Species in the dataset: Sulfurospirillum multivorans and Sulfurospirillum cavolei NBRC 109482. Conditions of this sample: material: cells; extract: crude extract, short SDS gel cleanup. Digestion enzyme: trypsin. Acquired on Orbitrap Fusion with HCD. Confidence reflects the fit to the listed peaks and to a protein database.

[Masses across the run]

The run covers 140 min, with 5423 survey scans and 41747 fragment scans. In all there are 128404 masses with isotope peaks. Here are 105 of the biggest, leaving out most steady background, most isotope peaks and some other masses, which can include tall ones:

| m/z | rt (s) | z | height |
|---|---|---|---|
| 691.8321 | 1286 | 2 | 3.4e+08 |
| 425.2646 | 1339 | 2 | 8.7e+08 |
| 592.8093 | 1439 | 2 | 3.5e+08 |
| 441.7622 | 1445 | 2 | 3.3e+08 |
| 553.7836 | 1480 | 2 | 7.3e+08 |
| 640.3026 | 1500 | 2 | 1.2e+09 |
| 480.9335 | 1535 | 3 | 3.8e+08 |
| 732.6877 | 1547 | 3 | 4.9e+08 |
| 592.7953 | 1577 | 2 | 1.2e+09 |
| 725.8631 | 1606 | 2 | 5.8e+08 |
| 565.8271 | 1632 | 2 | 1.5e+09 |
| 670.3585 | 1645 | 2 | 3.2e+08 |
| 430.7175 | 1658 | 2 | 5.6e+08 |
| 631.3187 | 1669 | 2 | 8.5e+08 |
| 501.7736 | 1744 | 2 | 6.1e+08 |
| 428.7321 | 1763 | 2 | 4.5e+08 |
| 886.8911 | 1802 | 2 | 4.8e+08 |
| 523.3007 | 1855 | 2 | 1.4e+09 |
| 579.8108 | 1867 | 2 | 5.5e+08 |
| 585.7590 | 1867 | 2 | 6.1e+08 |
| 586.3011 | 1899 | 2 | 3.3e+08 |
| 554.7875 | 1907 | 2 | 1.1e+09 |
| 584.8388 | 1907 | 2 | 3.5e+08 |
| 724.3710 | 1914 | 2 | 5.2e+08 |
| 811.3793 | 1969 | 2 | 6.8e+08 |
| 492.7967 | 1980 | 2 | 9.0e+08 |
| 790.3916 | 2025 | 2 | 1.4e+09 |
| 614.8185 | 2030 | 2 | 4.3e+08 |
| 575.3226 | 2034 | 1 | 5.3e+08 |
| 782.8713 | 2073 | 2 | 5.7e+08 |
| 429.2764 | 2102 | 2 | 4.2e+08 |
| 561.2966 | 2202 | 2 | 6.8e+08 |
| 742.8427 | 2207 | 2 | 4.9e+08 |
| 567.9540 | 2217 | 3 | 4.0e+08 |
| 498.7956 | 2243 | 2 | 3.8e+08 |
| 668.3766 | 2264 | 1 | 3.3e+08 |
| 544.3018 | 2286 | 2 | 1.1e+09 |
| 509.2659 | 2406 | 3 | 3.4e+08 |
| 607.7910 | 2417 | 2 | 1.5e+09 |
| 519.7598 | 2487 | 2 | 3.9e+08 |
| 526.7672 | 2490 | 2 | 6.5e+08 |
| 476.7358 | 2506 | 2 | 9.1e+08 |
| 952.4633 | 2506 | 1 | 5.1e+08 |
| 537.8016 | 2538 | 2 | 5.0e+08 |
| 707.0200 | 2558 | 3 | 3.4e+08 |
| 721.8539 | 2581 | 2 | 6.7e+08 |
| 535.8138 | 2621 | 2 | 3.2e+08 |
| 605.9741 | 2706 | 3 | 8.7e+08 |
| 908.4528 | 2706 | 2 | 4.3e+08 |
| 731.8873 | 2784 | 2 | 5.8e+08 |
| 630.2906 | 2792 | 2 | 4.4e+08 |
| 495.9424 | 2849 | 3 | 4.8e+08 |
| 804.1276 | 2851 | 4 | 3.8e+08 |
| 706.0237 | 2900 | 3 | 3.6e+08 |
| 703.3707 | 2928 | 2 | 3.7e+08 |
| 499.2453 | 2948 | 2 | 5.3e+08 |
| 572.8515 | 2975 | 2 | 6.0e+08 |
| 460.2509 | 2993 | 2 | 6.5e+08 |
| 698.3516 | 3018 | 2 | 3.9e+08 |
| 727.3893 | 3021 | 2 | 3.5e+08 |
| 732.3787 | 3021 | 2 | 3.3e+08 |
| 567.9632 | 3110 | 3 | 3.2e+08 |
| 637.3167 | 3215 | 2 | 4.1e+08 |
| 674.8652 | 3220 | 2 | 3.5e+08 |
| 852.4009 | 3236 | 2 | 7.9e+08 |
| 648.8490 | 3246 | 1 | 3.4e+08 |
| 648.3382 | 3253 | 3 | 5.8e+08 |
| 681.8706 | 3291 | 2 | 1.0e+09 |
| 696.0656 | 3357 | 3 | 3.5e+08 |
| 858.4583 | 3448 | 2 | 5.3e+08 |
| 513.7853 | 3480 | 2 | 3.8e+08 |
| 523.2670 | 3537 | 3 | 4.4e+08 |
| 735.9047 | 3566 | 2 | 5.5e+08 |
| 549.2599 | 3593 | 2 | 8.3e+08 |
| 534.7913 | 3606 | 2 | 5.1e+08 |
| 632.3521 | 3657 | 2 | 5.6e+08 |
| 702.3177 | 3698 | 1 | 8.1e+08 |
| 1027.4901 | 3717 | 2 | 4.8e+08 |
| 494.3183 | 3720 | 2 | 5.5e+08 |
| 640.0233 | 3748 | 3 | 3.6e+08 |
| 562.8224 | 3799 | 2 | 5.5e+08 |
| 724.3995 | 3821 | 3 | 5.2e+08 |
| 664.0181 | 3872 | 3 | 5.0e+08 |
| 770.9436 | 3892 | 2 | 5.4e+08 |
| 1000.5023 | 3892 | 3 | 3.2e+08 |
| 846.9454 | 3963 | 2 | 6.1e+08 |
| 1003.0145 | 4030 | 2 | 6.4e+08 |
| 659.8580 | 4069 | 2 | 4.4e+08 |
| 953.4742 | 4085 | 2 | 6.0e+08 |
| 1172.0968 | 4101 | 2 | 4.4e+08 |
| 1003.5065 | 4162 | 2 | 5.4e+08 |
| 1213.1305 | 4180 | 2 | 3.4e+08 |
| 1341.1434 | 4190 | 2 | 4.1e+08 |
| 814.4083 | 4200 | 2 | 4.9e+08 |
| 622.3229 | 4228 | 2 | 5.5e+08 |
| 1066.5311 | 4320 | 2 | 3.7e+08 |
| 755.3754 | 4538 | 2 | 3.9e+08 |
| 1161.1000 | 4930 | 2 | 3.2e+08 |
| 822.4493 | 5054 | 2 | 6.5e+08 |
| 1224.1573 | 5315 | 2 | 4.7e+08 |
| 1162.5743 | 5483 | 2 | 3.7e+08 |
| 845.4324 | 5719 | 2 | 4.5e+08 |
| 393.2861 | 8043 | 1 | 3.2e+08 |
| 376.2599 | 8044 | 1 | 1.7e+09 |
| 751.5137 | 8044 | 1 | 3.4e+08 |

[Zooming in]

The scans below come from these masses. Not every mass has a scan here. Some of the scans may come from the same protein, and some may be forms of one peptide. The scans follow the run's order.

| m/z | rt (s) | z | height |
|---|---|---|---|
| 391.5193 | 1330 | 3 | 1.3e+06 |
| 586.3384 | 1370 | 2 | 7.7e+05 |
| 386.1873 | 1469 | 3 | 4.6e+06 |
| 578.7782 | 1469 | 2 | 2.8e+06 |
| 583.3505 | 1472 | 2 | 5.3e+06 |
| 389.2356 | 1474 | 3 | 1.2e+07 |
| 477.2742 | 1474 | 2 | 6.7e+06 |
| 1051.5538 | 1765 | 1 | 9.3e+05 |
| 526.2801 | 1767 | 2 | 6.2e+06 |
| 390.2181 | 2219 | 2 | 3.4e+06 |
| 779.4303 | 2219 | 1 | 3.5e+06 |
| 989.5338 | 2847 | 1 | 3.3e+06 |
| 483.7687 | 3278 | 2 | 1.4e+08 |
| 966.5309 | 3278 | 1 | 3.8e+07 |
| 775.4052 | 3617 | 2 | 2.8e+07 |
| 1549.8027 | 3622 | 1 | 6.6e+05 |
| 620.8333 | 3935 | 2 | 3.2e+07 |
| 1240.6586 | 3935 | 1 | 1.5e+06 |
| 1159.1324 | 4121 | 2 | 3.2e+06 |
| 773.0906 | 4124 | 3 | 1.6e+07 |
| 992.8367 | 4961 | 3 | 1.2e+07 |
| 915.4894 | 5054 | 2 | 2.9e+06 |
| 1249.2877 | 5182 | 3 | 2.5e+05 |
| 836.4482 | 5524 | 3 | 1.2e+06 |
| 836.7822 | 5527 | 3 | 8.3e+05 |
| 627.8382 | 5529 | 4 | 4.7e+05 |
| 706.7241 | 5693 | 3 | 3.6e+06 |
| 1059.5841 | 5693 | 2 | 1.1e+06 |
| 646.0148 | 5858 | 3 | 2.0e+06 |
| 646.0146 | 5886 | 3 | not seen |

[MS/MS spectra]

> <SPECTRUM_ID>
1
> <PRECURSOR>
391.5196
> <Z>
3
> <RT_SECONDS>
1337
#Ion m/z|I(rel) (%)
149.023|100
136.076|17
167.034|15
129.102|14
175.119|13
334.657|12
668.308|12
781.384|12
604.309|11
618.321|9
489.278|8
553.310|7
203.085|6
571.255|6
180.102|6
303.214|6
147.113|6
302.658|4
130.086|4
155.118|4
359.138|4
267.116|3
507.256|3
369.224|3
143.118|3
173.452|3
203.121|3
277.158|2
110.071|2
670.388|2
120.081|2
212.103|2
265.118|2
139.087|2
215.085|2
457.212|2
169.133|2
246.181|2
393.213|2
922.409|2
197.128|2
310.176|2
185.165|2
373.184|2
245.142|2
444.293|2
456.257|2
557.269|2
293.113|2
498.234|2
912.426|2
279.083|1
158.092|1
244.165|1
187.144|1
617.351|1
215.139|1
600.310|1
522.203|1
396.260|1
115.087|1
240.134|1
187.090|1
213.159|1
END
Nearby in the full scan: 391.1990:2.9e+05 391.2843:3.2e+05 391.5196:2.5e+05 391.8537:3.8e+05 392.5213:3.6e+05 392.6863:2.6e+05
Fragment ions:
y1+ +R 175.119
y2+ +K 303.214
y4+ +GE 489.278
y4++ 245.142
y5+ +E 618.321
y6+ +Y 781.384
y7+ +M 912.426
y1-NH3+ 158.092
y5-H2O+ 600.310
b2-CH4SO+ 197.128
immonium Y 136.076
Sequence: IM(+15.99)MYEGEKR
Estimated confidence: 0.75
Next best: IMM(+15.99)YEGEKR (prob. 0.20)
From: Chaperone protein ClpB (clpB, A0AA86AP25)

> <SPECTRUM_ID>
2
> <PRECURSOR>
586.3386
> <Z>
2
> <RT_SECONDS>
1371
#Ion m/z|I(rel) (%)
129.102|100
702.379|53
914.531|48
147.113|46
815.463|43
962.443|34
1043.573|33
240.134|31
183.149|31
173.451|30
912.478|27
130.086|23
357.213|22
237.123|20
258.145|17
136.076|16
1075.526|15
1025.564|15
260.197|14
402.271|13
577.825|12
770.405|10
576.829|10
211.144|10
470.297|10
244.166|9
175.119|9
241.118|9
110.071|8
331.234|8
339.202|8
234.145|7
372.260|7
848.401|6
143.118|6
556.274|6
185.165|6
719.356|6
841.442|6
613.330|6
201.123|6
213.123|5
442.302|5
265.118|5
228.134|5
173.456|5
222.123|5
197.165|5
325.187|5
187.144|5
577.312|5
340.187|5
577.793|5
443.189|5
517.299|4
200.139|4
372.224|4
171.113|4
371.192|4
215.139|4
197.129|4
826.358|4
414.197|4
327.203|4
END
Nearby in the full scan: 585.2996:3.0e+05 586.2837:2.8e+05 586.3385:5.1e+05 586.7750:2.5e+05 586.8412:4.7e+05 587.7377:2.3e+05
Fragment ions:
y1+ +K 147.113
y2+ +I 260.197
y3+ +A 331.234
y4+ +A 402.271
y5+ +D 517.299
y7+ +GQ 702.379
y8+ +I 815.463
y9+ +V 914.531
y10+ +E 1043.573
b2+ +KE 258.145
b3+ +V 357.213
b4+ +I 470.297
b7+ +GQD 770.405
b8+ +A 841.442
b9+ +A 912.478
b10+ +I 1025.564
y1-H2O+ 129.102
y1-NH3+ 130.086
b2-H2O+ 240.134
b2-NH3+ 241.118
b3-H2O+ 339.202
b3-NH3+ 340.187
a4+ 442.302
prec-NH3++ 577.825
internal IG-CO 143.118
internal IG 171.113
internal DAAI 371.192
internal IGQD 414.197
Sequence: KEVIGQDAAIK
Estimated confidence: 0.99
From: Chaperone protein ClpB (clpB, A0AA86AP25)

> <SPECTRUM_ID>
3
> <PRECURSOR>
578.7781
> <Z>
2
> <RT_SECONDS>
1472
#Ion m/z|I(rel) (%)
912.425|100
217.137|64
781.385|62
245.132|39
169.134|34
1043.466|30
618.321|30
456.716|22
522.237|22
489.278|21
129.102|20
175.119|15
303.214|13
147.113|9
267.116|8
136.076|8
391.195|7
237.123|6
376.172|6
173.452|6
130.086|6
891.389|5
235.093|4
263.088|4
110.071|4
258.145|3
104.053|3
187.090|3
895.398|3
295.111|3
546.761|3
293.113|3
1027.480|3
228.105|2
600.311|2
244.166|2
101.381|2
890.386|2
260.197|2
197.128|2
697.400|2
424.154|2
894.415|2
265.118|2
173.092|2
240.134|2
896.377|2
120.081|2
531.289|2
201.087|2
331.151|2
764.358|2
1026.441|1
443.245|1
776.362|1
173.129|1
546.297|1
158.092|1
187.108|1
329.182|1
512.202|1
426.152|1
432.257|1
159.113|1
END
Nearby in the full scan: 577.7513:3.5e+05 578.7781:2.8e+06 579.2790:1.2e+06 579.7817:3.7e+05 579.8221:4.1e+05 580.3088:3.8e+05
Fragment ions:
y1+ +R 175.119
y2+ +K 303.214
y3+ +E 432.257
y4+ +G 489.278
y5+ +E 618.321
y6+ +Y 781.385
y6++ 391.195
y7+ +M 912.425
y7++ 456.716
y8+ +M 1043.466
y8++ 522.237
b2+ +IM 245.132
b3+ +M 376.172
y1-NH3+ 158.092
y5-H2O+ 600.311
y6-NH3+ 764.358
y7-H2O+ 894.415
y7-NH3+ 895.398
y8-NH3+ 1026.441
a2+ 217.137
internal MM-CO 235.093
internal EK-H2O 240.134
internal EK 258.145
internal MM 263.088
internal YE-CO 265.118
internal MY-CO 267.116
internal YE 293.113
internal MY 295.111
internal MYE 424.154
internal MMY 426.152
immonium M 104.053
immonium Y 136.076
Sequence: IMMYEGEKR
Estimated confidence: 0.99
From: Chaperone protein ClpB (clpB, A0AA86AP25)

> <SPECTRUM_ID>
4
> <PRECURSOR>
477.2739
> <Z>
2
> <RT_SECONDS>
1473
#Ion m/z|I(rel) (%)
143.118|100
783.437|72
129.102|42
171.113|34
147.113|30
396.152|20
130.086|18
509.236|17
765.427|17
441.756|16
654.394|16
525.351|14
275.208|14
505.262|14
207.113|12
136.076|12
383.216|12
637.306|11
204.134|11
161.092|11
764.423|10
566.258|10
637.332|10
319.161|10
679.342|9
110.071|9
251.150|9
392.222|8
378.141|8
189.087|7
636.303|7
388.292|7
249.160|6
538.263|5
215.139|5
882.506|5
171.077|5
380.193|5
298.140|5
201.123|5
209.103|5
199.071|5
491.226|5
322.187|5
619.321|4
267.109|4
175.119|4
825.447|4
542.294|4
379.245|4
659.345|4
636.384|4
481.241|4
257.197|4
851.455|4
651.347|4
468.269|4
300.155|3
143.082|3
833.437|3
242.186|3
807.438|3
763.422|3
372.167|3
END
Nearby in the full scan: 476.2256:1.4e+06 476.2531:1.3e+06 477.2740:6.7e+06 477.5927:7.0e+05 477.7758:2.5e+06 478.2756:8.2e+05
Fragment ions:
y1+ +K 147.113
y2+ +K 275.208
y3+ +L 388.292
y4+ +H 525.351
y5+ +E 654.394
y6+ +E 783.437
y6++ 392.222
y7+ +V 882.506
y7++ 441.756
b2+ +AV 171.113
b3+ +E 300.155
b5+ +EH 566.258
b6+ +L 679.342
b7+ +K 807.438
y1-H2O+ 129.102
y1-NH3+ 130.086
y2-H2O+ 257.197
y5-H2O+ 636.384
y6-H2O+ 765.427
y6-H2O++ 383.216
a2+ 143.118
a5+ 538.263
a6+ 651.347
prec-H2O++ 468.269
internal LK 242.186
internal HL 251.150
internal EH 267.109
internal EEH-H2O 378.141
internal HLK 379.245
internal EHL 380.193
internal EEH 396.152
internal EEHL 509.236
immonium H 110.071
Sequence: AVEEHLKK
Estimated confidence: 0.99
From: Chaperone protein ClpB (clpB, A0AA86AP25)

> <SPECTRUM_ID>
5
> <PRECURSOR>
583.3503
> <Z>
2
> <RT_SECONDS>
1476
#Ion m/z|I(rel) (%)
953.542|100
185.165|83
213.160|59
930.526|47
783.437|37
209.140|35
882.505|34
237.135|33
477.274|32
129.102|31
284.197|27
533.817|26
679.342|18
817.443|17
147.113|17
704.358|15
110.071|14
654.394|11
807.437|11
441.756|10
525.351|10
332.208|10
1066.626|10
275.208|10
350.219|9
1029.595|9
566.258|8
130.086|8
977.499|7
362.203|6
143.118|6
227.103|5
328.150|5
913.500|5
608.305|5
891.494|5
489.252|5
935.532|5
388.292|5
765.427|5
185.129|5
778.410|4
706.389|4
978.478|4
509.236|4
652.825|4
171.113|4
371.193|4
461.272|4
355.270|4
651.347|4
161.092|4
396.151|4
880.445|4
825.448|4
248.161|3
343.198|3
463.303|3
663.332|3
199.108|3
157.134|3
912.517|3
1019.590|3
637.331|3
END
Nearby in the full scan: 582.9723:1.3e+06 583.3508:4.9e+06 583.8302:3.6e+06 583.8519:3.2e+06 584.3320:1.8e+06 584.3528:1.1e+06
Against scan 4, the neutral mass is about 212.15 Da heavier. Shared peaks include that scan's y1+, y2+, y3+, y4+, y5+, y6+, y7+ and y7++. Shifted by that mass: that scan's b5+ to 778.410 (b7+ here), b6+ to 891.494 (b8+ here), b7+ to 1019.590 (b9+ here).
Fragment ions:
y1+ +K 147.113
y2+ +K 275.208
y3+ +L 388.292
y4+ +H 525.351
y5+ +E 654.394
y6+ +E 783.437
y7+ +V 882.505
y7++ 441.756
y8+ +A 953.542
y8++ 477.274
y9+ +L 1066.626
y9++ 533.817
b2+ +VL 213.160
b3+ +A 284.197
b7+ 778.410
b8+ +L 891.494
b9+ +K 1019.590
y1-H2O+ 129.102
y1-NH3+ 130.086
y6-H2O+ 765.427
y8-H2O+ 935.532
a2+ 185.165
internal AV-CO 143.118
internal LA-CO 157.134
internal AV 171.113
internal LA 185.129
internal EEH 396.151
internal EEHL 509.236
immonium H 110.071
Sequence: VLAVEEHLKK
Estimated confidence: 0.99
From: Chaperone protein ClpB (clpB, A0AA86AP25)
Likely interfering peptide: HVIIGGEVNTK, 2+, precursor 583.83. Ions: b2+ 237.135, y2+ 248.161, b3+ 350.219, y3+ 362.203, y4+ 461.272, b4+ 463.303, y7+ 704.358, b7+ 706.389, y8+ 817.443, y9+ 930.526, y10+ 1029.595

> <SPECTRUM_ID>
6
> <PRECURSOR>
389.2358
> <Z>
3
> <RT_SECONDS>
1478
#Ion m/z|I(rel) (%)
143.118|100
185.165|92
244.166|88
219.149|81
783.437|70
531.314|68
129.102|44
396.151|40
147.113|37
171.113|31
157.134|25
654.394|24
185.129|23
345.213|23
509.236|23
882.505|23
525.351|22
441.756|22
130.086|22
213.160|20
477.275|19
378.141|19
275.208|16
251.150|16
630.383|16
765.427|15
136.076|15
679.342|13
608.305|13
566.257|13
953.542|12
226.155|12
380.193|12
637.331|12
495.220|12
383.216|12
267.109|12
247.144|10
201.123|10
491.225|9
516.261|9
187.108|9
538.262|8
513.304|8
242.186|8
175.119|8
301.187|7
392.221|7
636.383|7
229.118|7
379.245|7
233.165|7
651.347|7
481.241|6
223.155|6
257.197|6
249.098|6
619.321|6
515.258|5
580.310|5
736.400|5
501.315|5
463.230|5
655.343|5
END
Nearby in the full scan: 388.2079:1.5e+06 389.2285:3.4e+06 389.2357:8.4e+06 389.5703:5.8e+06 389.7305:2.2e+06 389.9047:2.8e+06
The same neutral mass as scan 5, in a different charge state and at about the same time. The peaks in common include that scan's y2+, y4+, y5+, y6+, y7+, y7++, y8+ and y8++.
Fragment ions:
y1+ +K 147.113
y2+ +K 275.208
y4+ +HL 525.351
y5+ +E 654.394
y6+ +E 783.437
y6++ 392.221
y7+ +V 882.505
y7++ 441.756
y8+ +A 953.542
y8++ 477.275
b2+ +VL 213.160
y1-H2O+ 129.102
y1-NH3+ 130.086
y2-H2O+ 257.197
y5-H2O+ 636.383
y6-H2O+ 765.427
y6-H2O++ 383.216
a2+ 185.165
internal EEH-H2O 378.141
internal HLK 379.245
internal EHL 380.193
internal EEH 396.151
internal VEEH 495.220
internal EEHL 509.236
Sequence: VLAVEEHLKK
Estimated confidence: 0.99
From: Chaperone protein ClpB (clpB, A0AA86AP25)

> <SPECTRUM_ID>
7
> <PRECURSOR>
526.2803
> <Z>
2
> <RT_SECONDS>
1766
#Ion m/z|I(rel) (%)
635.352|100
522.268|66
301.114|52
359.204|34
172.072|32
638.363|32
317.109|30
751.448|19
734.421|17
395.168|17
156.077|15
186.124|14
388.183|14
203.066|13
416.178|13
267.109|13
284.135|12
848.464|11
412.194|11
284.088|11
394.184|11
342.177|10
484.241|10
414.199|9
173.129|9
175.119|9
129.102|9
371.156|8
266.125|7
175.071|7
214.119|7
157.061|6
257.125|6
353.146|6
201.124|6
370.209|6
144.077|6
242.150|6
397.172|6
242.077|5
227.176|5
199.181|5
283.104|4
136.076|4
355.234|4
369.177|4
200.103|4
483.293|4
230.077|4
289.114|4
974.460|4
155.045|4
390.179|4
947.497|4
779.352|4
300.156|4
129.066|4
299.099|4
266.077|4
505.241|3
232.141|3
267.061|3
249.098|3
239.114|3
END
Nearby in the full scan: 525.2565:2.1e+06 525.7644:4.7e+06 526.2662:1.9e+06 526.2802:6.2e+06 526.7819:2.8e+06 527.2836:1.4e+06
Fragment ions:
y1+ +H 156.077
y2+ +Q 284.135
y3+ +Q 412.194
y5+ +II 638.363
y6+ +I 751.448
b2+ +NG 172.072
b3+ +E 301.114
b4+ +I 414.199
y2-H2O+ 266.125
y2-NH3+ 267.109
y3-H2O+ 394.184
y3-NH3+ 395.168
y6-NH3+ 734.421
b2-NH3+ 155.045
b3-H2O+ 283.104
b3-NH3+ 284.088
b4-NH3+ 397.172
a2+ 144.077
internal GEI 300.156
internal IIQ 355.234
internal IQQ 370.209
internal IIQQ 483.293
Sequence: NGEIIIQQH
Estimated confidence: 0.99
From: Chaperone protein ClpB (clpB, A0AA86AP25)
Likely interfering peptide: SDNVLYPSR, 2+, precursor 525.76. Ions: y1+ 175.119, b2+ 203.066, b3+ 317.109, y3+ 359.204, b4+ 416.178, y4+ 522.268, y5+ 635.352, y7+ 848.464

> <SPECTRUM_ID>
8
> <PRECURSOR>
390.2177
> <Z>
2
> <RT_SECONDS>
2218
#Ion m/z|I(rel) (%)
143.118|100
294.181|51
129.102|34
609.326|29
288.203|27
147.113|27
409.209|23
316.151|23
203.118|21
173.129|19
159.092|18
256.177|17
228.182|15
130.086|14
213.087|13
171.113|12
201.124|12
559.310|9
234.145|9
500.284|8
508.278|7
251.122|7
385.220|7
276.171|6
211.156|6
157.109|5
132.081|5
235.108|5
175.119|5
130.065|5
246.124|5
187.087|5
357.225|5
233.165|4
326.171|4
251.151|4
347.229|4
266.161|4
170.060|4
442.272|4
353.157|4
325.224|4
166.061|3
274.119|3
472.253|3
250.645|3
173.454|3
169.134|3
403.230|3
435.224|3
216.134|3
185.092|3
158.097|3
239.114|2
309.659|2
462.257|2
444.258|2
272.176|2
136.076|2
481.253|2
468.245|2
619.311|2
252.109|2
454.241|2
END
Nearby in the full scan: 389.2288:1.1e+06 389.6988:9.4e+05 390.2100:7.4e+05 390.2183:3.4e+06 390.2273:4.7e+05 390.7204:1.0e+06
Fragment ions:
y1+ +K 147.113
y2+ +F 294.181
y3+ +D 409.209
y4+ +V 508.278
y5+ +T 609.326
b2+ +GI 171.113
y1-H2O+ 129.102
y1-NH3+ 130.086
y2-H2O+ 276.171
b5-H2O+ 468.245
a2+ 143.118
internal TV-CO 173.129
internal TV 201.124
internal TVD 316.151
Sequence: GITVDFK
Estimated confidence: 0.99
From: Chaperone protein ClpB (clpB, A0AA86AP25)
Likely interfering peptide: RVESWIHTNHKPDISK, 5+, precursor 390.21. Ions: y2+ 234.145, b2+ 256.177, y3+ 347.229, b3+ 385.220, y4+ 462.257, b4+ 472.253, y5+ 559.310

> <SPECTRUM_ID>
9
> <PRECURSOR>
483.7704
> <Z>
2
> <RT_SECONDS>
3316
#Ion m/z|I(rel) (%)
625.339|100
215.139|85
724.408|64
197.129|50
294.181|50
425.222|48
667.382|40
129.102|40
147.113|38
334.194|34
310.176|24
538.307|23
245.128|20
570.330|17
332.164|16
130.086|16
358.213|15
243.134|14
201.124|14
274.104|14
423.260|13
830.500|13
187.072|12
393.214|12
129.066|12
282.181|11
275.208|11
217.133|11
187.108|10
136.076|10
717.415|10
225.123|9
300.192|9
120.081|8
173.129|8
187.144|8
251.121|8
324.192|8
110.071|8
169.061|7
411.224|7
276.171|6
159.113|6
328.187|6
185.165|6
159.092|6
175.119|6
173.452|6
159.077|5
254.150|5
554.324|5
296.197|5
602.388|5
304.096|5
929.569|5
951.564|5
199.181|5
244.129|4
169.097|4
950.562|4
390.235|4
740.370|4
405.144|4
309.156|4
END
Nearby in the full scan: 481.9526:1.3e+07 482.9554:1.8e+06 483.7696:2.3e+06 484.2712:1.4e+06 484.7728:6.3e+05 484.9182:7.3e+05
Fragment ions:
y1+ +K 147.113
y2+ +F 294.181
y3+ +M 425.222
y4+ +I 538.307
y5+ +S 625.339
y6+ +V 724.408
b2+ +EI 243.134
y1-H2O+ 129.102
y1-NH3+ 130.086
y2-H2O+ 276.171
b2-H2O+ 225.123
b3-H2O+ 324.192
b4-H2O+ 411.224
a2+ 215.139
internal VS-CO 159.113
internal VS-H2O 169.097
internal SI-CO 173.129
internal VS 187.108
internal SI 201.124
internal IVS-H2O 282.181
internal IVS 300.192
internal SIM 332.164
immonium F 120.081
Sequence: EIVSIMFK
Estimated confidence: 0.99
From: Chaperone protein ClpB (clpB, A0AA86AP25)

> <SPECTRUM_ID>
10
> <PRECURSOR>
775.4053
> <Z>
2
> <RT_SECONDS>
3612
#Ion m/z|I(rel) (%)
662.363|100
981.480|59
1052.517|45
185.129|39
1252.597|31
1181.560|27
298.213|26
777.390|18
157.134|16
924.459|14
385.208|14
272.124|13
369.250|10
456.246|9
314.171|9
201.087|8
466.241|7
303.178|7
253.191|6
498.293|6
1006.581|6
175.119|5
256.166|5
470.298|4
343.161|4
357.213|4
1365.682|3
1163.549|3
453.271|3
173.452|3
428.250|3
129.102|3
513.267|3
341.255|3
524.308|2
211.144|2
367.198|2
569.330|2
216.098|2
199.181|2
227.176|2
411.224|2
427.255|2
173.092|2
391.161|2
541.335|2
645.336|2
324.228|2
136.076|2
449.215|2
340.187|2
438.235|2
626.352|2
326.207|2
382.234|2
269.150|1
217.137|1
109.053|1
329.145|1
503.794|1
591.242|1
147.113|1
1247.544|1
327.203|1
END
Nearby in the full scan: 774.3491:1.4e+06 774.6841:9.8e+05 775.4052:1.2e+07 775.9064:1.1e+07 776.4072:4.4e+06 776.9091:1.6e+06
Fragment ions:
y1+ +R 175.119
y3+ +GA 303.178
y4+ +Y 466.241
y6+ +PV 662.363
y7+ +D 777.390
y8+ +F 924.459
y9+ +G 981.480
y10+ +A 1052.517
y11+ +E 1181.560
y12+ +A 1252.597
y13+ +I 1365.682
b2+ +AL 185.129
b3+ +I 298.213
b4+ +A 369.250
b5+ +E 498.293
b6+ +A 569.330
b7+ +G 626.352
y4-NH3+ 449.215
y6-NH3+ 645.336
y11-H2O+ 1163.549
a2+ 157.134
a4+ 341.255
a5+ 470.298
a6+ 541.335
internal AE-CO 173.092
internal LI-CO 199.181
internal AE 201.087
internal LI 227.176
internal AEA 272.124
internal IAE 314.171
internal AEAG 329.145
internal IAEA 385.208
internal AGFD 391.161
internal LIAE 427.255
immonium Y 136.076
Sequence: ALIAEAGFDPVYGAR
Estimated confidence: 0.99
From: Chaperone protein ClpB (clpB, A0AA86AP25)

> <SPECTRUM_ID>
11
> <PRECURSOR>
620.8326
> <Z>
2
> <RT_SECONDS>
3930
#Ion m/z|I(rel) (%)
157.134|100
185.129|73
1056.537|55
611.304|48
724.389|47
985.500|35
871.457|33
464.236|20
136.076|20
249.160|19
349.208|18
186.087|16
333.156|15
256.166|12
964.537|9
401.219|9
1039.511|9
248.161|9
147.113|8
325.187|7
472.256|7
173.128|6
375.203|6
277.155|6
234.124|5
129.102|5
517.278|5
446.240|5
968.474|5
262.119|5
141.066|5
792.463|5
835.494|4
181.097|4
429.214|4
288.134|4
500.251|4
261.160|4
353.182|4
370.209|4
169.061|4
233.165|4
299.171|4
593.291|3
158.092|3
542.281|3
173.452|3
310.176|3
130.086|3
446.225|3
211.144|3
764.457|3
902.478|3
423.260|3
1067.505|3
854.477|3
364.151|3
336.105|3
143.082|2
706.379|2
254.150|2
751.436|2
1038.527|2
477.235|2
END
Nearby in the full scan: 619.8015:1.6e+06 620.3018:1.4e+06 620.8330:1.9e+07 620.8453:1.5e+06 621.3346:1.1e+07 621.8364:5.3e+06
Fragment ions:
y1+ +K 147.113
y2+ +T 248.161
y3+ +T 349.208
y4+ +D 464.236
y5+ +F 611.304
y6+ +L 724.389
y7+ +F 871.457
y8+ +N 985.500
y9+ +A 1056.537
b2+ +AL 185.129
b3+ +A 256.166
b4+ +N 370.209
b5+ +F 517.278
y1-H2O+ 129.102
y1-NH3+ 130.086
y4-H2O+ 446.225
y5-H2O+ 593.291
y6-H2O+ 706.379
y8-NH3+ 968.474
y9-H2O+ 1038.527
y9-NH3+ 1039.511
b4-NH3+ 353.182
b5-NH3+ 500.251
a2+ 157.134
internal AN-CO 158.092
internal AN 186.087
internal FL-CO 233.165
internal NF-CO 234.124
internal FL 261.160
internal NF 262.119
internal LAN 299.171
internal ANF 333.156
internal FDT 364.151
internal NFL 375.203
internal LANF 446.240
internal LFDT 477.235
Sequence: ALANFLFDTTK
Estimated confidence: 0.99
From: Chaperone protein ClpB (clpB, A0AA86AP25)

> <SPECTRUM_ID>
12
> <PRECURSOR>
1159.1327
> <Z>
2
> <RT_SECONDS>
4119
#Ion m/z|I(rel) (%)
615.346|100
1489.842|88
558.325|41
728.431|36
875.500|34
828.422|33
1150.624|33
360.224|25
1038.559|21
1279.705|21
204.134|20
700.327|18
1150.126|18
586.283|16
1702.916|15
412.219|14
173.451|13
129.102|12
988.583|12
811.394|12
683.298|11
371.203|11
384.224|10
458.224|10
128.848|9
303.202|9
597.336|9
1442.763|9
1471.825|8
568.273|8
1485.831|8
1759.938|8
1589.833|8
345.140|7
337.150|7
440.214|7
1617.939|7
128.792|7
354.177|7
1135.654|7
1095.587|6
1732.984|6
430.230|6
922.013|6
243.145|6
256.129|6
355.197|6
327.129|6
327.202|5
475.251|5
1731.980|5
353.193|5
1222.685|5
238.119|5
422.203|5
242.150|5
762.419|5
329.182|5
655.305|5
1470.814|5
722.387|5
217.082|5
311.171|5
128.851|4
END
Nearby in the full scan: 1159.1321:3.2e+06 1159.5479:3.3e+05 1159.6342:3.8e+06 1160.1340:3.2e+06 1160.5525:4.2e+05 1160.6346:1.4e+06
Fragment ions:
y2+ +GK 204.134
y3+ +V 303.202
y4+ +G 360.224
y6+ +PT 558.325
y7+ +G 615.346
y8+ +L 728.431
y9+ +F 875.500
y10+ +L 988.583
y11+ +F 1135.654
y12+ +S 1222.685
y13+ +G 1279.705
y15+ +PI 1489.842
y16+ +K 1617.939
y17+ +N 1731.980
b3+ +AGL 242.150
b4+ +S 329.182
b5+ +E 458.224
b6+ +Q 586.283
b7+ +N 700.327
b8+ +K 828.422
b10+ +PI 1038.559
b11+ +G 1095.587
b14+ +SFL 1442.763
b15+ +F 1589.833
b16+ +L 1702.916
b17+ +G 1759.938
y1-H2O+ 129.102
y7-H2O+ 597.336
y15-H2O+ 1471.825
y18-NH3++ 922.013
b4-H2O+ 311.171
b5-H2O+ 440.214
b6-H2O+ 568.273
b7-NH3+ 683.298
b8-NH3+ 811.394
a5+ 430.230
prec-H2O++ 1150.126
prec-NH3++ 1150.624
internal SE 217.082
internal GPT-H2O 238.119
internal NK 243.145
internal GPT 256.129
internal SEQ-H2O 327.129
internal SEQ 345.140
internal PIGS 355.197
internal QNK 371.203
internal PTGVG 412.219
y17+ 13C 1732.984
Sequence: AGLSEQNKPIGSFLFLGPTGVGK
Estimated confidence: 0.99
From: Chaperone protein ClpB (clpB, A0AA86AP25)

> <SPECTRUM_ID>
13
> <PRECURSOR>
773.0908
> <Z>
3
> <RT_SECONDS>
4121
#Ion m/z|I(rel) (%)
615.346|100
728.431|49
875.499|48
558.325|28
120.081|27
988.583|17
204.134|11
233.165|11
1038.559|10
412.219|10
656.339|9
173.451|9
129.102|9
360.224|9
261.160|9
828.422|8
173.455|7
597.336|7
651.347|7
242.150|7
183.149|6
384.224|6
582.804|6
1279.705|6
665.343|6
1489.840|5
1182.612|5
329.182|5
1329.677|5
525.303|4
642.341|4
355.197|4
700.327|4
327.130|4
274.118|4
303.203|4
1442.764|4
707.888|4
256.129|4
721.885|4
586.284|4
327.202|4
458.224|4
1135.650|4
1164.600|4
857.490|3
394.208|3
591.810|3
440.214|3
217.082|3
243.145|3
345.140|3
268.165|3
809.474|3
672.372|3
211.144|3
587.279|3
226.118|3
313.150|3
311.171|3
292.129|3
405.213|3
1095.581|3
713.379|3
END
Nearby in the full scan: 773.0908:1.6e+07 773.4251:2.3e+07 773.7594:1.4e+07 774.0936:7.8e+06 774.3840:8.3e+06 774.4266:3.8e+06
The same neutral mass as scan 12, at another charge and at about the same time. Shared peaks include scan 12's y6+, y7+, y8+, y9+, y10+, y11+, y13+ and y15+.
Fragment ions:
y2+ +GK 204.134
y3+ +V 303.203
y4+ +G 360.224
y6+ +PT 558.325
y7+ +G 615.346
y8+ +L 728.431
y9+ +F 875.499
y10+ +L 988.583
y11+ +F 1135.650
y13+ +GS 1279.705
y15+ +PI 1489.840
y16++ +K 809.474
b3+ +AGL 242.150
b4+ +S 329.182
b5+ +E 458.224
b6+ +Q 586.284
b7+ +N 700.327
b8+ +K 828.422
b10+ +PI 1038.559
b11+ +G 1095.581
b12+ +S 1182.612
b12++ 591.810
b13+ +F 1329.677
b13++ 665.343
b14+ +L 1442.764
b14++ 721.885
y1-H2O+ 129.102
y7-H2O+ 597.336
y9-H2O+ 857.490
b4-H2O+ 311.171
b5-H2O+ 440.214
b12-H2O+ 1164.600
b12-H2O++ 582.804
b13-H2O++ 656.339
b14-NH3++ 713.379
internal PI-CO 183.149
internal PI 211.144
internal SE 217.082
internal FL-CO 233.165
internal NK 243.145
internal GPT 256.129
internal FL 261.160
internal PIG 268.165
internal GSF-H2O 274.118
internal GSF 292.129
internal GPTG 313.150
internal SEQ-H2O 327.130
internal SEQ 345.140
internal PIGS 355.197
internal IGSF 405.213
internal PTGVG 412.219
immonium F 120.081
Sequence: AGLSEQNKPIGSFLFLGPTGVGK
Estimated confidence: 0.99
From: Chaperone protein ClpB (clpB, A0AA86AP25)

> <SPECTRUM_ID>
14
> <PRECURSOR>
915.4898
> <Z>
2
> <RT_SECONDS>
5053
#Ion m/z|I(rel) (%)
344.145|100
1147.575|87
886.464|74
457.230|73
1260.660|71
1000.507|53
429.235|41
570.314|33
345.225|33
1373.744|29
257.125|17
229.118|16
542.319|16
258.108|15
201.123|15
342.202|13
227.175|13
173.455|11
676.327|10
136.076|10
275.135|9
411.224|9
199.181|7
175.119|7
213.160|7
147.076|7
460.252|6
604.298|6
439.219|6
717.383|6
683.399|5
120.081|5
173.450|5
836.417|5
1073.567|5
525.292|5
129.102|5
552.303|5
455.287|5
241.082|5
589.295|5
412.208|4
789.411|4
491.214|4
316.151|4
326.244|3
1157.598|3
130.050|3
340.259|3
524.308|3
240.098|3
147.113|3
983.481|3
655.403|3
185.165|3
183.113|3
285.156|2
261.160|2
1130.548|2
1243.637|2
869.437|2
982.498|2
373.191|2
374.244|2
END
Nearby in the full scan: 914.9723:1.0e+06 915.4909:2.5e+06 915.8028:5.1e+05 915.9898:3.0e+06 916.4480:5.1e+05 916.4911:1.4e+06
Fragment ions:
y1+ +R 175.119
y3+ +GL 345.225
y4+ +D 460.252
y5+ +E 589.295
y6+ +S 676.327
y7+ +L 789.411
y8+ +P 886.464
y9+ +N 1000.507
y10+ +F 1147.575
y11+ +I 1260.660
y12+ +I 1373.744
b2+ +LD 229.118
b3+ +D 344.145
b4+ +I 457.230
b5+ +I 570.314
b6+ +I 683.399
y8-NH3+ 869.437
y9-H2O+ 982.498
y9-NH3+ 983.481
y10-NH3+ 1130.548
y11-NH3+ 1243.637
b4-H2O+ 439.219
b5-H2O+ 552.303
a2+ 201.123
a3+ 316.151
a4+ 429.235
a5+ 542.319
a6+ 655.403
internal II-CO 199.181
internal II 227.175
internal IF 261.160
internal III 340.259
internal DII 342.202
internal IIF 374.244
internal DIII 455.287
immonium F 120.081
Sequence: LDDIIIFNPLSEDGLR
Estimated confidence: 0.99
From: Chaperone protein ClpB (clpB, A0AA86AP25)

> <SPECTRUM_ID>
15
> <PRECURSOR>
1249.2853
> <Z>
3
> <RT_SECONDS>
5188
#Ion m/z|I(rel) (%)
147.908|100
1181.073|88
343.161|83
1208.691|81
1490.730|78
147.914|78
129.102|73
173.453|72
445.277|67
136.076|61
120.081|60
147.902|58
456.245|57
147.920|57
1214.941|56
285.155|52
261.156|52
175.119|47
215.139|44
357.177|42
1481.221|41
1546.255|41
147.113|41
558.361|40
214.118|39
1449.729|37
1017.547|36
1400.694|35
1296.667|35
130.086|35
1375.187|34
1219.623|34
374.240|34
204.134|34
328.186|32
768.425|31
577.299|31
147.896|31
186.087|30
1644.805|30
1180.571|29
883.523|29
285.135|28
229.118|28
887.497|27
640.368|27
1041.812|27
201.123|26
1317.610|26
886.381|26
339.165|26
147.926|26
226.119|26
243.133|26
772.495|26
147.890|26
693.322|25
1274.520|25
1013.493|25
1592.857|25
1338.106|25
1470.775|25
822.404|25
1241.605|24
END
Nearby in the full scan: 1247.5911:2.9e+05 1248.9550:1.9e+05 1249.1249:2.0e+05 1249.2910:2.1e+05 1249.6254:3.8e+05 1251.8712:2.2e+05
Fragment ions: -
Sequence: no peptide assigned

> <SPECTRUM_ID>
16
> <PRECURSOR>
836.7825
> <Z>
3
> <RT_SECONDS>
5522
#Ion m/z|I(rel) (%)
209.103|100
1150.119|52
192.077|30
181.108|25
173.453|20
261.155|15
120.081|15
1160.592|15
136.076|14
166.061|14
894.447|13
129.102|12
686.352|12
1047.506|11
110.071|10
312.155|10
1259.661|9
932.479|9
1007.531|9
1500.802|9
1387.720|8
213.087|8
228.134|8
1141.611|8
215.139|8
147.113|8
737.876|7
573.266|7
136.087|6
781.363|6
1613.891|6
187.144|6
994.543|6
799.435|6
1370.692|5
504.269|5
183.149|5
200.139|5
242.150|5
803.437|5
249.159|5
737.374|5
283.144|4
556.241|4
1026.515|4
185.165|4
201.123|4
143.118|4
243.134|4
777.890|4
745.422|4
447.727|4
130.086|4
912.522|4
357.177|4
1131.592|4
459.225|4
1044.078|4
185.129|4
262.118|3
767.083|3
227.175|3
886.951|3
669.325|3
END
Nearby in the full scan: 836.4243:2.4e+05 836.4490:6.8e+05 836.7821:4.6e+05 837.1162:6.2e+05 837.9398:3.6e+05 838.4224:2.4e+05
Fragment ions:
y1+ +K 147.113
y2+ +N 261.155
y7+ 803.437
y8+ +E 932.479
y9+ +D 1047.506
y10+ +L 1160.592
y11+ +V 1259.661
y12+ +Q 1387.720
y13+ +L 1500.802
y14+ +L 1613.891
y17++ +FNI 994.543
y18++ +V 1044.078
y20++ +PD 1150.119
y20+++ 767.083
b2+ +AH 209.103
b7+ 781.363
b8+ +I 894.447
b8++ 447.727
b9+ +L 1007.531
b9++ 504.269
y1-H2O+ 129.102
y1-NH3+ 130.086
y12-NH3+ 1370.692
y20-NH3++ 1141.611
a2+ 181.108
internal LT-CO 187.144
internal NI-CO 200.139
internal PD 213.087
internal LT 215.139
internal IL 227.175
internal NI 228.134
internal LQ 242.150
internal FN 262.118
internal PDV 312.155
internal PDVF 459.225
internal PDVFN 573.266
internal PDVFNI 686.352
immonium H 110.071
immonium F 120.081
Sequence: AHPDVFNILLQVLDEGRLTDNK via the M+1 peak
Estimated confidence: 0.99
From: Chaperone protein ClpB (clpB, A0AA86AP25)

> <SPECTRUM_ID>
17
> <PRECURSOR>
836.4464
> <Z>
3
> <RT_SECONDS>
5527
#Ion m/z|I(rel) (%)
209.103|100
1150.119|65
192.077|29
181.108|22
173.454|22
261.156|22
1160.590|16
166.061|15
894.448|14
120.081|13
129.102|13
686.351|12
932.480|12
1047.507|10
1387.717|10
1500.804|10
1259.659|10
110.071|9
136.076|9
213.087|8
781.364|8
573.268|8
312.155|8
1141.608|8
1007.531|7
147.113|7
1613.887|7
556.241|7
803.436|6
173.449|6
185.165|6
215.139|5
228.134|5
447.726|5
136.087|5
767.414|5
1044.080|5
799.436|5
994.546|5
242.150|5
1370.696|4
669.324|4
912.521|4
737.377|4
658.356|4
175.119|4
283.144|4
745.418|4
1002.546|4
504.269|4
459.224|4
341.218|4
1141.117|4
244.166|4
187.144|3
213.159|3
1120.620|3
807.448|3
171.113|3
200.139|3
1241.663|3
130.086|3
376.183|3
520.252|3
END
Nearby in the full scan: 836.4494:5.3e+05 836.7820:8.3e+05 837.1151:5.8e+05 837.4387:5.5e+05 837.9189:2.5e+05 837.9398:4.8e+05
Fragment ions:
y1+ +K 147.113
y2+ +N 261.156
y3+ +D 376.183
y7+ 803.436
y8+ +E 932.480
y9+ +D 1047.507
y10+ +L 1160.590
y11+ +V 1259.659
y12+ +Q 1387.717
y13+ +L 1500.804
y14+ +L 1613.887
y14++ 807.448
y17++ +FNI 994.546
y18++ +V 1044.080
y20++ +PD 1150.119
b2+ +AH 209.103
b5+ +PDV 520.252
b7+ +FN 781.364
b8+ +I 894.448
b8++ 447.726
b9+ +L 1007.531
b9++ 504.269
b10+ +L 1120.620
y1-H2O+ 129.102
y1-NH3+ 130.086
y4-H2O+ 459.224
y12-NH3+ 1370.696
y20-H2O++ 1141.117
y20-NH3++ 1141.608
a2+ 181.108
internal VL-CO 185.165
internal LT-CO 187.144
internal NI-CO 200.139
internal PD 213.087
internal VL 213.159
internal LT 215.139
internal NI 228.134
internal LQ 242.150
internal PDV 312.155
internal NIL 341.218
internal PDVFN 573.268
internal PDVFNI 686.351
immonium H 110.071
immonium F 120.081
Sequence: AHPDVFNILLQVLDEGRLTDNK
Estimated confidence: 0.99
From: Chaperone protein ClpB (clpB, A0AA86AP25)

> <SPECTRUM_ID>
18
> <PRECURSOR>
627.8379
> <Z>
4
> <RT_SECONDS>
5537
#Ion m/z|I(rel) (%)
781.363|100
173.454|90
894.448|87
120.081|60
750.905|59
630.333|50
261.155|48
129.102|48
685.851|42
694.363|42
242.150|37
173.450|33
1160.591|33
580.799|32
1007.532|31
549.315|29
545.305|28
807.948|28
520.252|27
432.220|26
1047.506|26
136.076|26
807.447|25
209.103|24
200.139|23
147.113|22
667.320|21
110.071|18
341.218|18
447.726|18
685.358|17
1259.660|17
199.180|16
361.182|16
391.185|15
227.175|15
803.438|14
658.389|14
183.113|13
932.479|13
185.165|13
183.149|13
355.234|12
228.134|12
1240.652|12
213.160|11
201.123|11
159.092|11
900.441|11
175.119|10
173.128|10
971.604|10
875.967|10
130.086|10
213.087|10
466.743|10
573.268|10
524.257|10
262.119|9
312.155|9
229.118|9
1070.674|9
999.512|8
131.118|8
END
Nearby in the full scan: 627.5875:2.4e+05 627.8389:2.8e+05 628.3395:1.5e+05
Fragment ions:
y1+ +K 147.113
y2+ +N 261.155
y7+ 803.438
y8+ +E 932.479
y8++ 466.743
y9+ +D 1047.506
y9++ 524.257
y10+ +L 1160.591
y10++ 580.799
y11+ +V 1259.660
y11++ 630.333
y12++ +Q 694.363
y13++ +L 750.905
y14++ +L 807.447
b2+ +AH 209.103
b5+ +PDV 520.252
b6+ +F 667.320
b7+ +N 781.363
b7++ 391.185
b8+ +I 894.448
b8++ 447.726
b9+ +L 1007.532
y1-H2O+ 129.102
y1-NH3+ 130.086
y12-H2O++ 685.358
y12-NH3++ 685.851
internal VL-CO 185.165
internal IL-CO 199.180
internal NI-CO 200.139
internal LD-CO 201.123
internal PD 213.087
internal VL 213.160
internal IL 227.175
internal NI 228.134
internal LD 229.118
internal LQ 242.150
internal FN 262.119
internal PDV 312.155
internal NIL 341.218
internal LLQ 355.234
internal PDVFN 573.268
immonium H 110.071
immonium F 120.081
y14++ 13C 807.948
Sequence: AHPDVFNILLQVLDEGRLTDNK via the M+1 peak
Estimated confidence: 0.99
From: Chaperone protein ClpB (clpB, A0AA86AP25)

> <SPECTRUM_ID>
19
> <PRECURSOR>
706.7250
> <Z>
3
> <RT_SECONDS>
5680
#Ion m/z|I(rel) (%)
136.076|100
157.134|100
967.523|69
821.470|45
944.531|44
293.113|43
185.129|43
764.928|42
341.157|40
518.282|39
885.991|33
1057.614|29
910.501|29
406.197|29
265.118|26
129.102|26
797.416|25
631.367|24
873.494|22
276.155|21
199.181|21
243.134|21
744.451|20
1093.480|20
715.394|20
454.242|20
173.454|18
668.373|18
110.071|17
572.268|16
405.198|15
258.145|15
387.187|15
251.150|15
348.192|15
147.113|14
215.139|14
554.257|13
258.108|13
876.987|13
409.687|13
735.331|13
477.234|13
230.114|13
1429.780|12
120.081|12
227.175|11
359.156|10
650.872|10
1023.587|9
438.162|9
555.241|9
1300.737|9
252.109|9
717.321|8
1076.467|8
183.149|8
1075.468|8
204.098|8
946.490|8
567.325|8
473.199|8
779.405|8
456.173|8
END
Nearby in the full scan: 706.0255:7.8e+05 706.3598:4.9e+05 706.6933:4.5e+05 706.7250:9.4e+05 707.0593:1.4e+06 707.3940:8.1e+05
Fragment ions:
y1+ +K 147.113
y2+ +E 276.155
y3+ +E 405.198
y4+ +L 518.282
y5+ +I 631.367
y6+ +L 744.451
y7+ +E 873.494
y8+ +A 944.531
y9+ +L 1057.614
y11+ +DK 1300.737
y11++ 650.872
y12+ +E 1429.780
y12++ 715.394
y13++ +V 764.928
y14++ +L 821.470
y15++ +E 885.991
y16++ +Y 967.523
b2+ +AL 185.129
b3+ +Y 348.192
b4+ +E 477.234
y1-H2O+ 129.102
y2-H2O+ 258.145
y3-H2O+ 387.187
y15-H2O++ 876.987
a2+ 157.134
internal LI-CO 199.181
internal EL-CO 215.139
internal LI 227.175
internal EL 243.134
internal YE-CO 265.118
internal YE 293.113
internal LYE 406.197
immonium Y 136.076
Sequence: ALYELVEDKLAELILEEK
Estimated confidence: 0.99
From: Chaperone protein ClpB (clpB, A0AA86AP25)
Likely interfering peptide: QGASEVYTQEIIETILHNA, 3+, precursor 706.02. Ions: y2+ 204.098, y3+ 341.157, y4+ 454.242, b5+ 473.199, y5+ 567.325, b6+ 572.268, y6+ 668.373, b7+ 735.331, y7+ 797.416, y8+ 910.501, y9+ 1023.587, b10+ 1093.480

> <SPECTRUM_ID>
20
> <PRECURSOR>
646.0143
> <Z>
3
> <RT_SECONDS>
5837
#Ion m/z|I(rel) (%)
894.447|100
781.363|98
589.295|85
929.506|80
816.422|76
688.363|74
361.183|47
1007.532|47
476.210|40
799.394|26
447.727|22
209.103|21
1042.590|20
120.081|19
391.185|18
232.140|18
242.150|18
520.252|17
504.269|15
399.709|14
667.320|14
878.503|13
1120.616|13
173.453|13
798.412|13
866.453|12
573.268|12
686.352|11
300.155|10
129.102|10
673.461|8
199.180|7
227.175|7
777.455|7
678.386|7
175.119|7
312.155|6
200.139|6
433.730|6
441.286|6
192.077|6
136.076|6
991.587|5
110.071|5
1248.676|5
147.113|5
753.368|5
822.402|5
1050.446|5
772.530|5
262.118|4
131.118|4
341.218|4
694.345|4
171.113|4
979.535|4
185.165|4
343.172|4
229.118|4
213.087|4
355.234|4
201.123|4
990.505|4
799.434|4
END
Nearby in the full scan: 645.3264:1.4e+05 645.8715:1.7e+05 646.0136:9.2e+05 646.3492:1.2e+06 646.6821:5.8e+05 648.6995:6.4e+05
Relative to scan 17, the neutral mass is about 571.30 Da lighter. Recurring here: that scan's b2+, b5+, b7+, b8+, b8++, b9+, b9++ and b10+. Shifted by that mass: that scan's y7+ to 232.140 (y2+ here), y8+ to 361.183 (y3+ here), y9+ to 476.210 (y4+ here), y10+ to 589.295 (y5+ here), y11+ to 688.363 (y6+ here).
Fragment ions:
y1+ +R 175.119
y2+ +G 232.140
y3+ +E 361.183
y4+ +D 476.210
y5+ +L 589.295
y6+ +V 688.363
y7+ +Q 816.422
y8+ +L 929.506
y9+ +L 1042.590
b2+ +AH 209.103
b5+ +PDV 520.252
b6+ +F 667.320
b7+ +N 781.363
b7++ 391.185
b8+ +I 894.447
b8++ 447.727
b9+ +L 1007.532
b9++ 504.269
b10+ +L 1120.616
b11+ +Q 1248.676
y3-H2O+ 343.172
y7-H2O+ 798.412
y7-NH3+ 799.394
y7-H2O++ 399.709
b9-NH3+ 990.505
a7+ 753.368
a8+ 866.453
a9+ 979.535
internal IL-CO 199.180
internal LD-CO 201.123
internal PD 213.087
internal IL 227.175
internal LD 229.118
internal LQ 242.150
internal FN 262.118
internal PDV 312.155
internal NIL 341.218
internal LLQ 355.234
internal PDVFN 573.268
internal PDVFNI 686.352
immonium H 110.071
immonium F 120.081
Sequence: AHPDVFNILLQVLDEGR
Estimated confidence: 0.99
From: Chaperone protein ClpB (clpB, A0AA86AP25)

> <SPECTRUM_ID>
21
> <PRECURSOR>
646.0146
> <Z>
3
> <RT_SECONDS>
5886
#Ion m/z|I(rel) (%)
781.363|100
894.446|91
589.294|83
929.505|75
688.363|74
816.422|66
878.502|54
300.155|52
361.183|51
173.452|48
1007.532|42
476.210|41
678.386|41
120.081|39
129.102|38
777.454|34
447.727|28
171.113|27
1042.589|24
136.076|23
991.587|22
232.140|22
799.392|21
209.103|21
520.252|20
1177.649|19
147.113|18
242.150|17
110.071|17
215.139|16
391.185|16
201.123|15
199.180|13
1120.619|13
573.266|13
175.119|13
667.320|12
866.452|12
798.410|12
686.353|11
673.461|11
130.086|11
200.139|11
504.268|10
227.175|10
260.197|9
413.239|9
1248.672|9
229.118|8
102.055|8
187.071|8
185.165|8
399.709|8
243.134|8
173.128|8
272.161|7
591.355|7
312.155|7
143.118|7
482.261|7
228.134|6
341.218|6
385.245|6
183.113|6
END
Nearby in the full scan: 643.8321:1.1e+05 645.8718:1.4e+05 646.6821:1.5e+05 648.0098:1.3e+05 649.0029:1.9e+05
Same precursor as scan 20. The peaks in common include that scan's y2+, y3+, y4+, y5+, y6+, y7+, y8+ and y9+.
Fragment ions:
y1+ +R 175.119
y2+ +G 232.140
y3+ +E 361.183
y4+ +D 476.210
y5+ +L 589.294
y6+ +V 688.363
y7+ +Q 816.422
y8+ +L 929.505
y9+ +L 1042.589
b2+ +AH 209.103
b5+ +PDV 520.252
b6+ +F 667.320
b7+ +N 781.363
b7++ 391.185
b8+ +I 894.446
b8++ 447.727
b9+ +L 1007.532
b9++ 504.268
b10+ +L 1120.619
b11+ +Q 1248.672
y7-H2O+ 798.410
y7-NH3+ 799.392
y7-H2O++ 399.709
a8+ 866.452
internal EG 187.071
internal IL-CO 199.180
internal NI-CO 200.139
internal LD-CO 201.123
internal IL 227.175
internal NI 228.134
internal LD 229.118
internal LQ 242.150
internal PDV 312.155
internal NIL 341.218
internal PDVFN 573.266
internal PDVFNI 686.353
immonium E 102.055
immonium H 110.071
immonium F 120.081
Sequence: AHPDVFNILLQVLDEGR
Estimated confidence: 0.99
From: Chaperone protein ClpB (clpB, A0AA86AP25)

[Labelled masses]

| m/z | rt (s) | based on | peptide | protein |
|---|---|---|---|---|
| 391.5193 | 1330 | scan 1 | IM(+15.99)MYEGEKR (site uncertain) | clpB |
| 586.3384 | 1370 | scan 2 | KEVIGQDAAIK | clpB |
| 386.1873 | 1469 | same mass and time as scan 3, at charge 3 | IMMYEGEKR | clpB |
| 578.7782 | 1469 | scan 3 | IMMYEGEKR | clpB |
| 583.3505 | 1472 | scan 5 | VLAVEEHLKK | clpB |
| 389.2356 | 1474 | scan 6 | VLAVEEHLKK | clpB |
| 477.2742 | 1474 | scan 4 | AVEEHLKK | clpB |
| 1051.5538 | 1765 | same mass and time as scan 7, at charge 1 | NGEIIIQQH | clpB |
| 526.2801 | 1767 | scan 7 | NGEIIIQQH | clpB |
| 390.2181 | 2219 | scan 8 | GITVDFK | clpB |
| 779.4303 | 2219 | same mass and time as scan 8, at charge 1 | GITVDFK | clpB |
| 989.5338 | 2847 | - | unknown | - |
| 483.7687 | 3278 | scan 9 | EIVSIMFK | clpB |
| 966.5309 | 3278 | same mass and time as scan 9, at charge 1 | EIVSIMFK | clpB |
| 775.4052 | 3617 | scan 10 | ALIAEAGFDPVYGAR | clpB |
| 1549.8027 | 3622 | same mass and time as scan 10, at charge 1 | ALIAEAGFDPVYGAR | clpB |
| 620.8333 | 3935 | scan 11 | ALANFLFDTTK | clpB |
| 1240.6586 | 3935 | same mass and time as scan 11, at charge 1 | ALANFLFDTTK | clpB |
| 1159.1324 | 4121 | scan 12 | AGLSEQNKPIGSFLFLGPTGVGK | clpB |
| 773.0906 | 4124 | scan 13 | AGLSEQNKPIGSFLFLGPTGVGK | clpB |
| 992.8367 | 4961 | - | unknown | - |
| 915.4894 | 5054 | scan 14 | LDDIIIFNPLSEDGLR | clpB |
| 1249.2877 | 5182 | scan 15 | unknown | - |
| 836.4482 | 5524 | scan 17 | AHPDVFNILLQVLDEGRLTDNK | clpB |
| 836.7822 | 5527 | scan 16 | AHPDVFNILLQVLDEGRLTDNK via the M+1 peak | clpB |
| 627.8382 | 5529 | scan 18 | AHPDVFNILLQVLDEGRLTDNK via the M+1 peak | clpB |
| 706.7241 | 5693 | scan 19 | ALYELVEDKLAELILEEK | clpB |
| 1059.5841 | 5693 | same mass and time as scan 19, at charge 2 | ALYELVEDKLAELILEEK | clpB |
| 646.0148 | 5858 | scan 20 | AHPDVFNILLQVLDEGR | clpB |
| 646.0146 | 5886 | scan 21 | AHPDVFNILLQVLDEGR | clpB |

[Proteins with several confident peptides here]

- Scans 1, 2, 3, 4, 5, 6, 7, 8, 9, 10, 11, 12, 13, 14, 16, 17, 18, 19, 20 and 21: 14 peptides of Chaperone protein ClpB (clpB, A0AA86AP25). These scans cover residues 562-581, 592-614, 620-630, 685-713, 728-736, 756-779, 800-814, 819-836 and 849-857 of its 857 residues.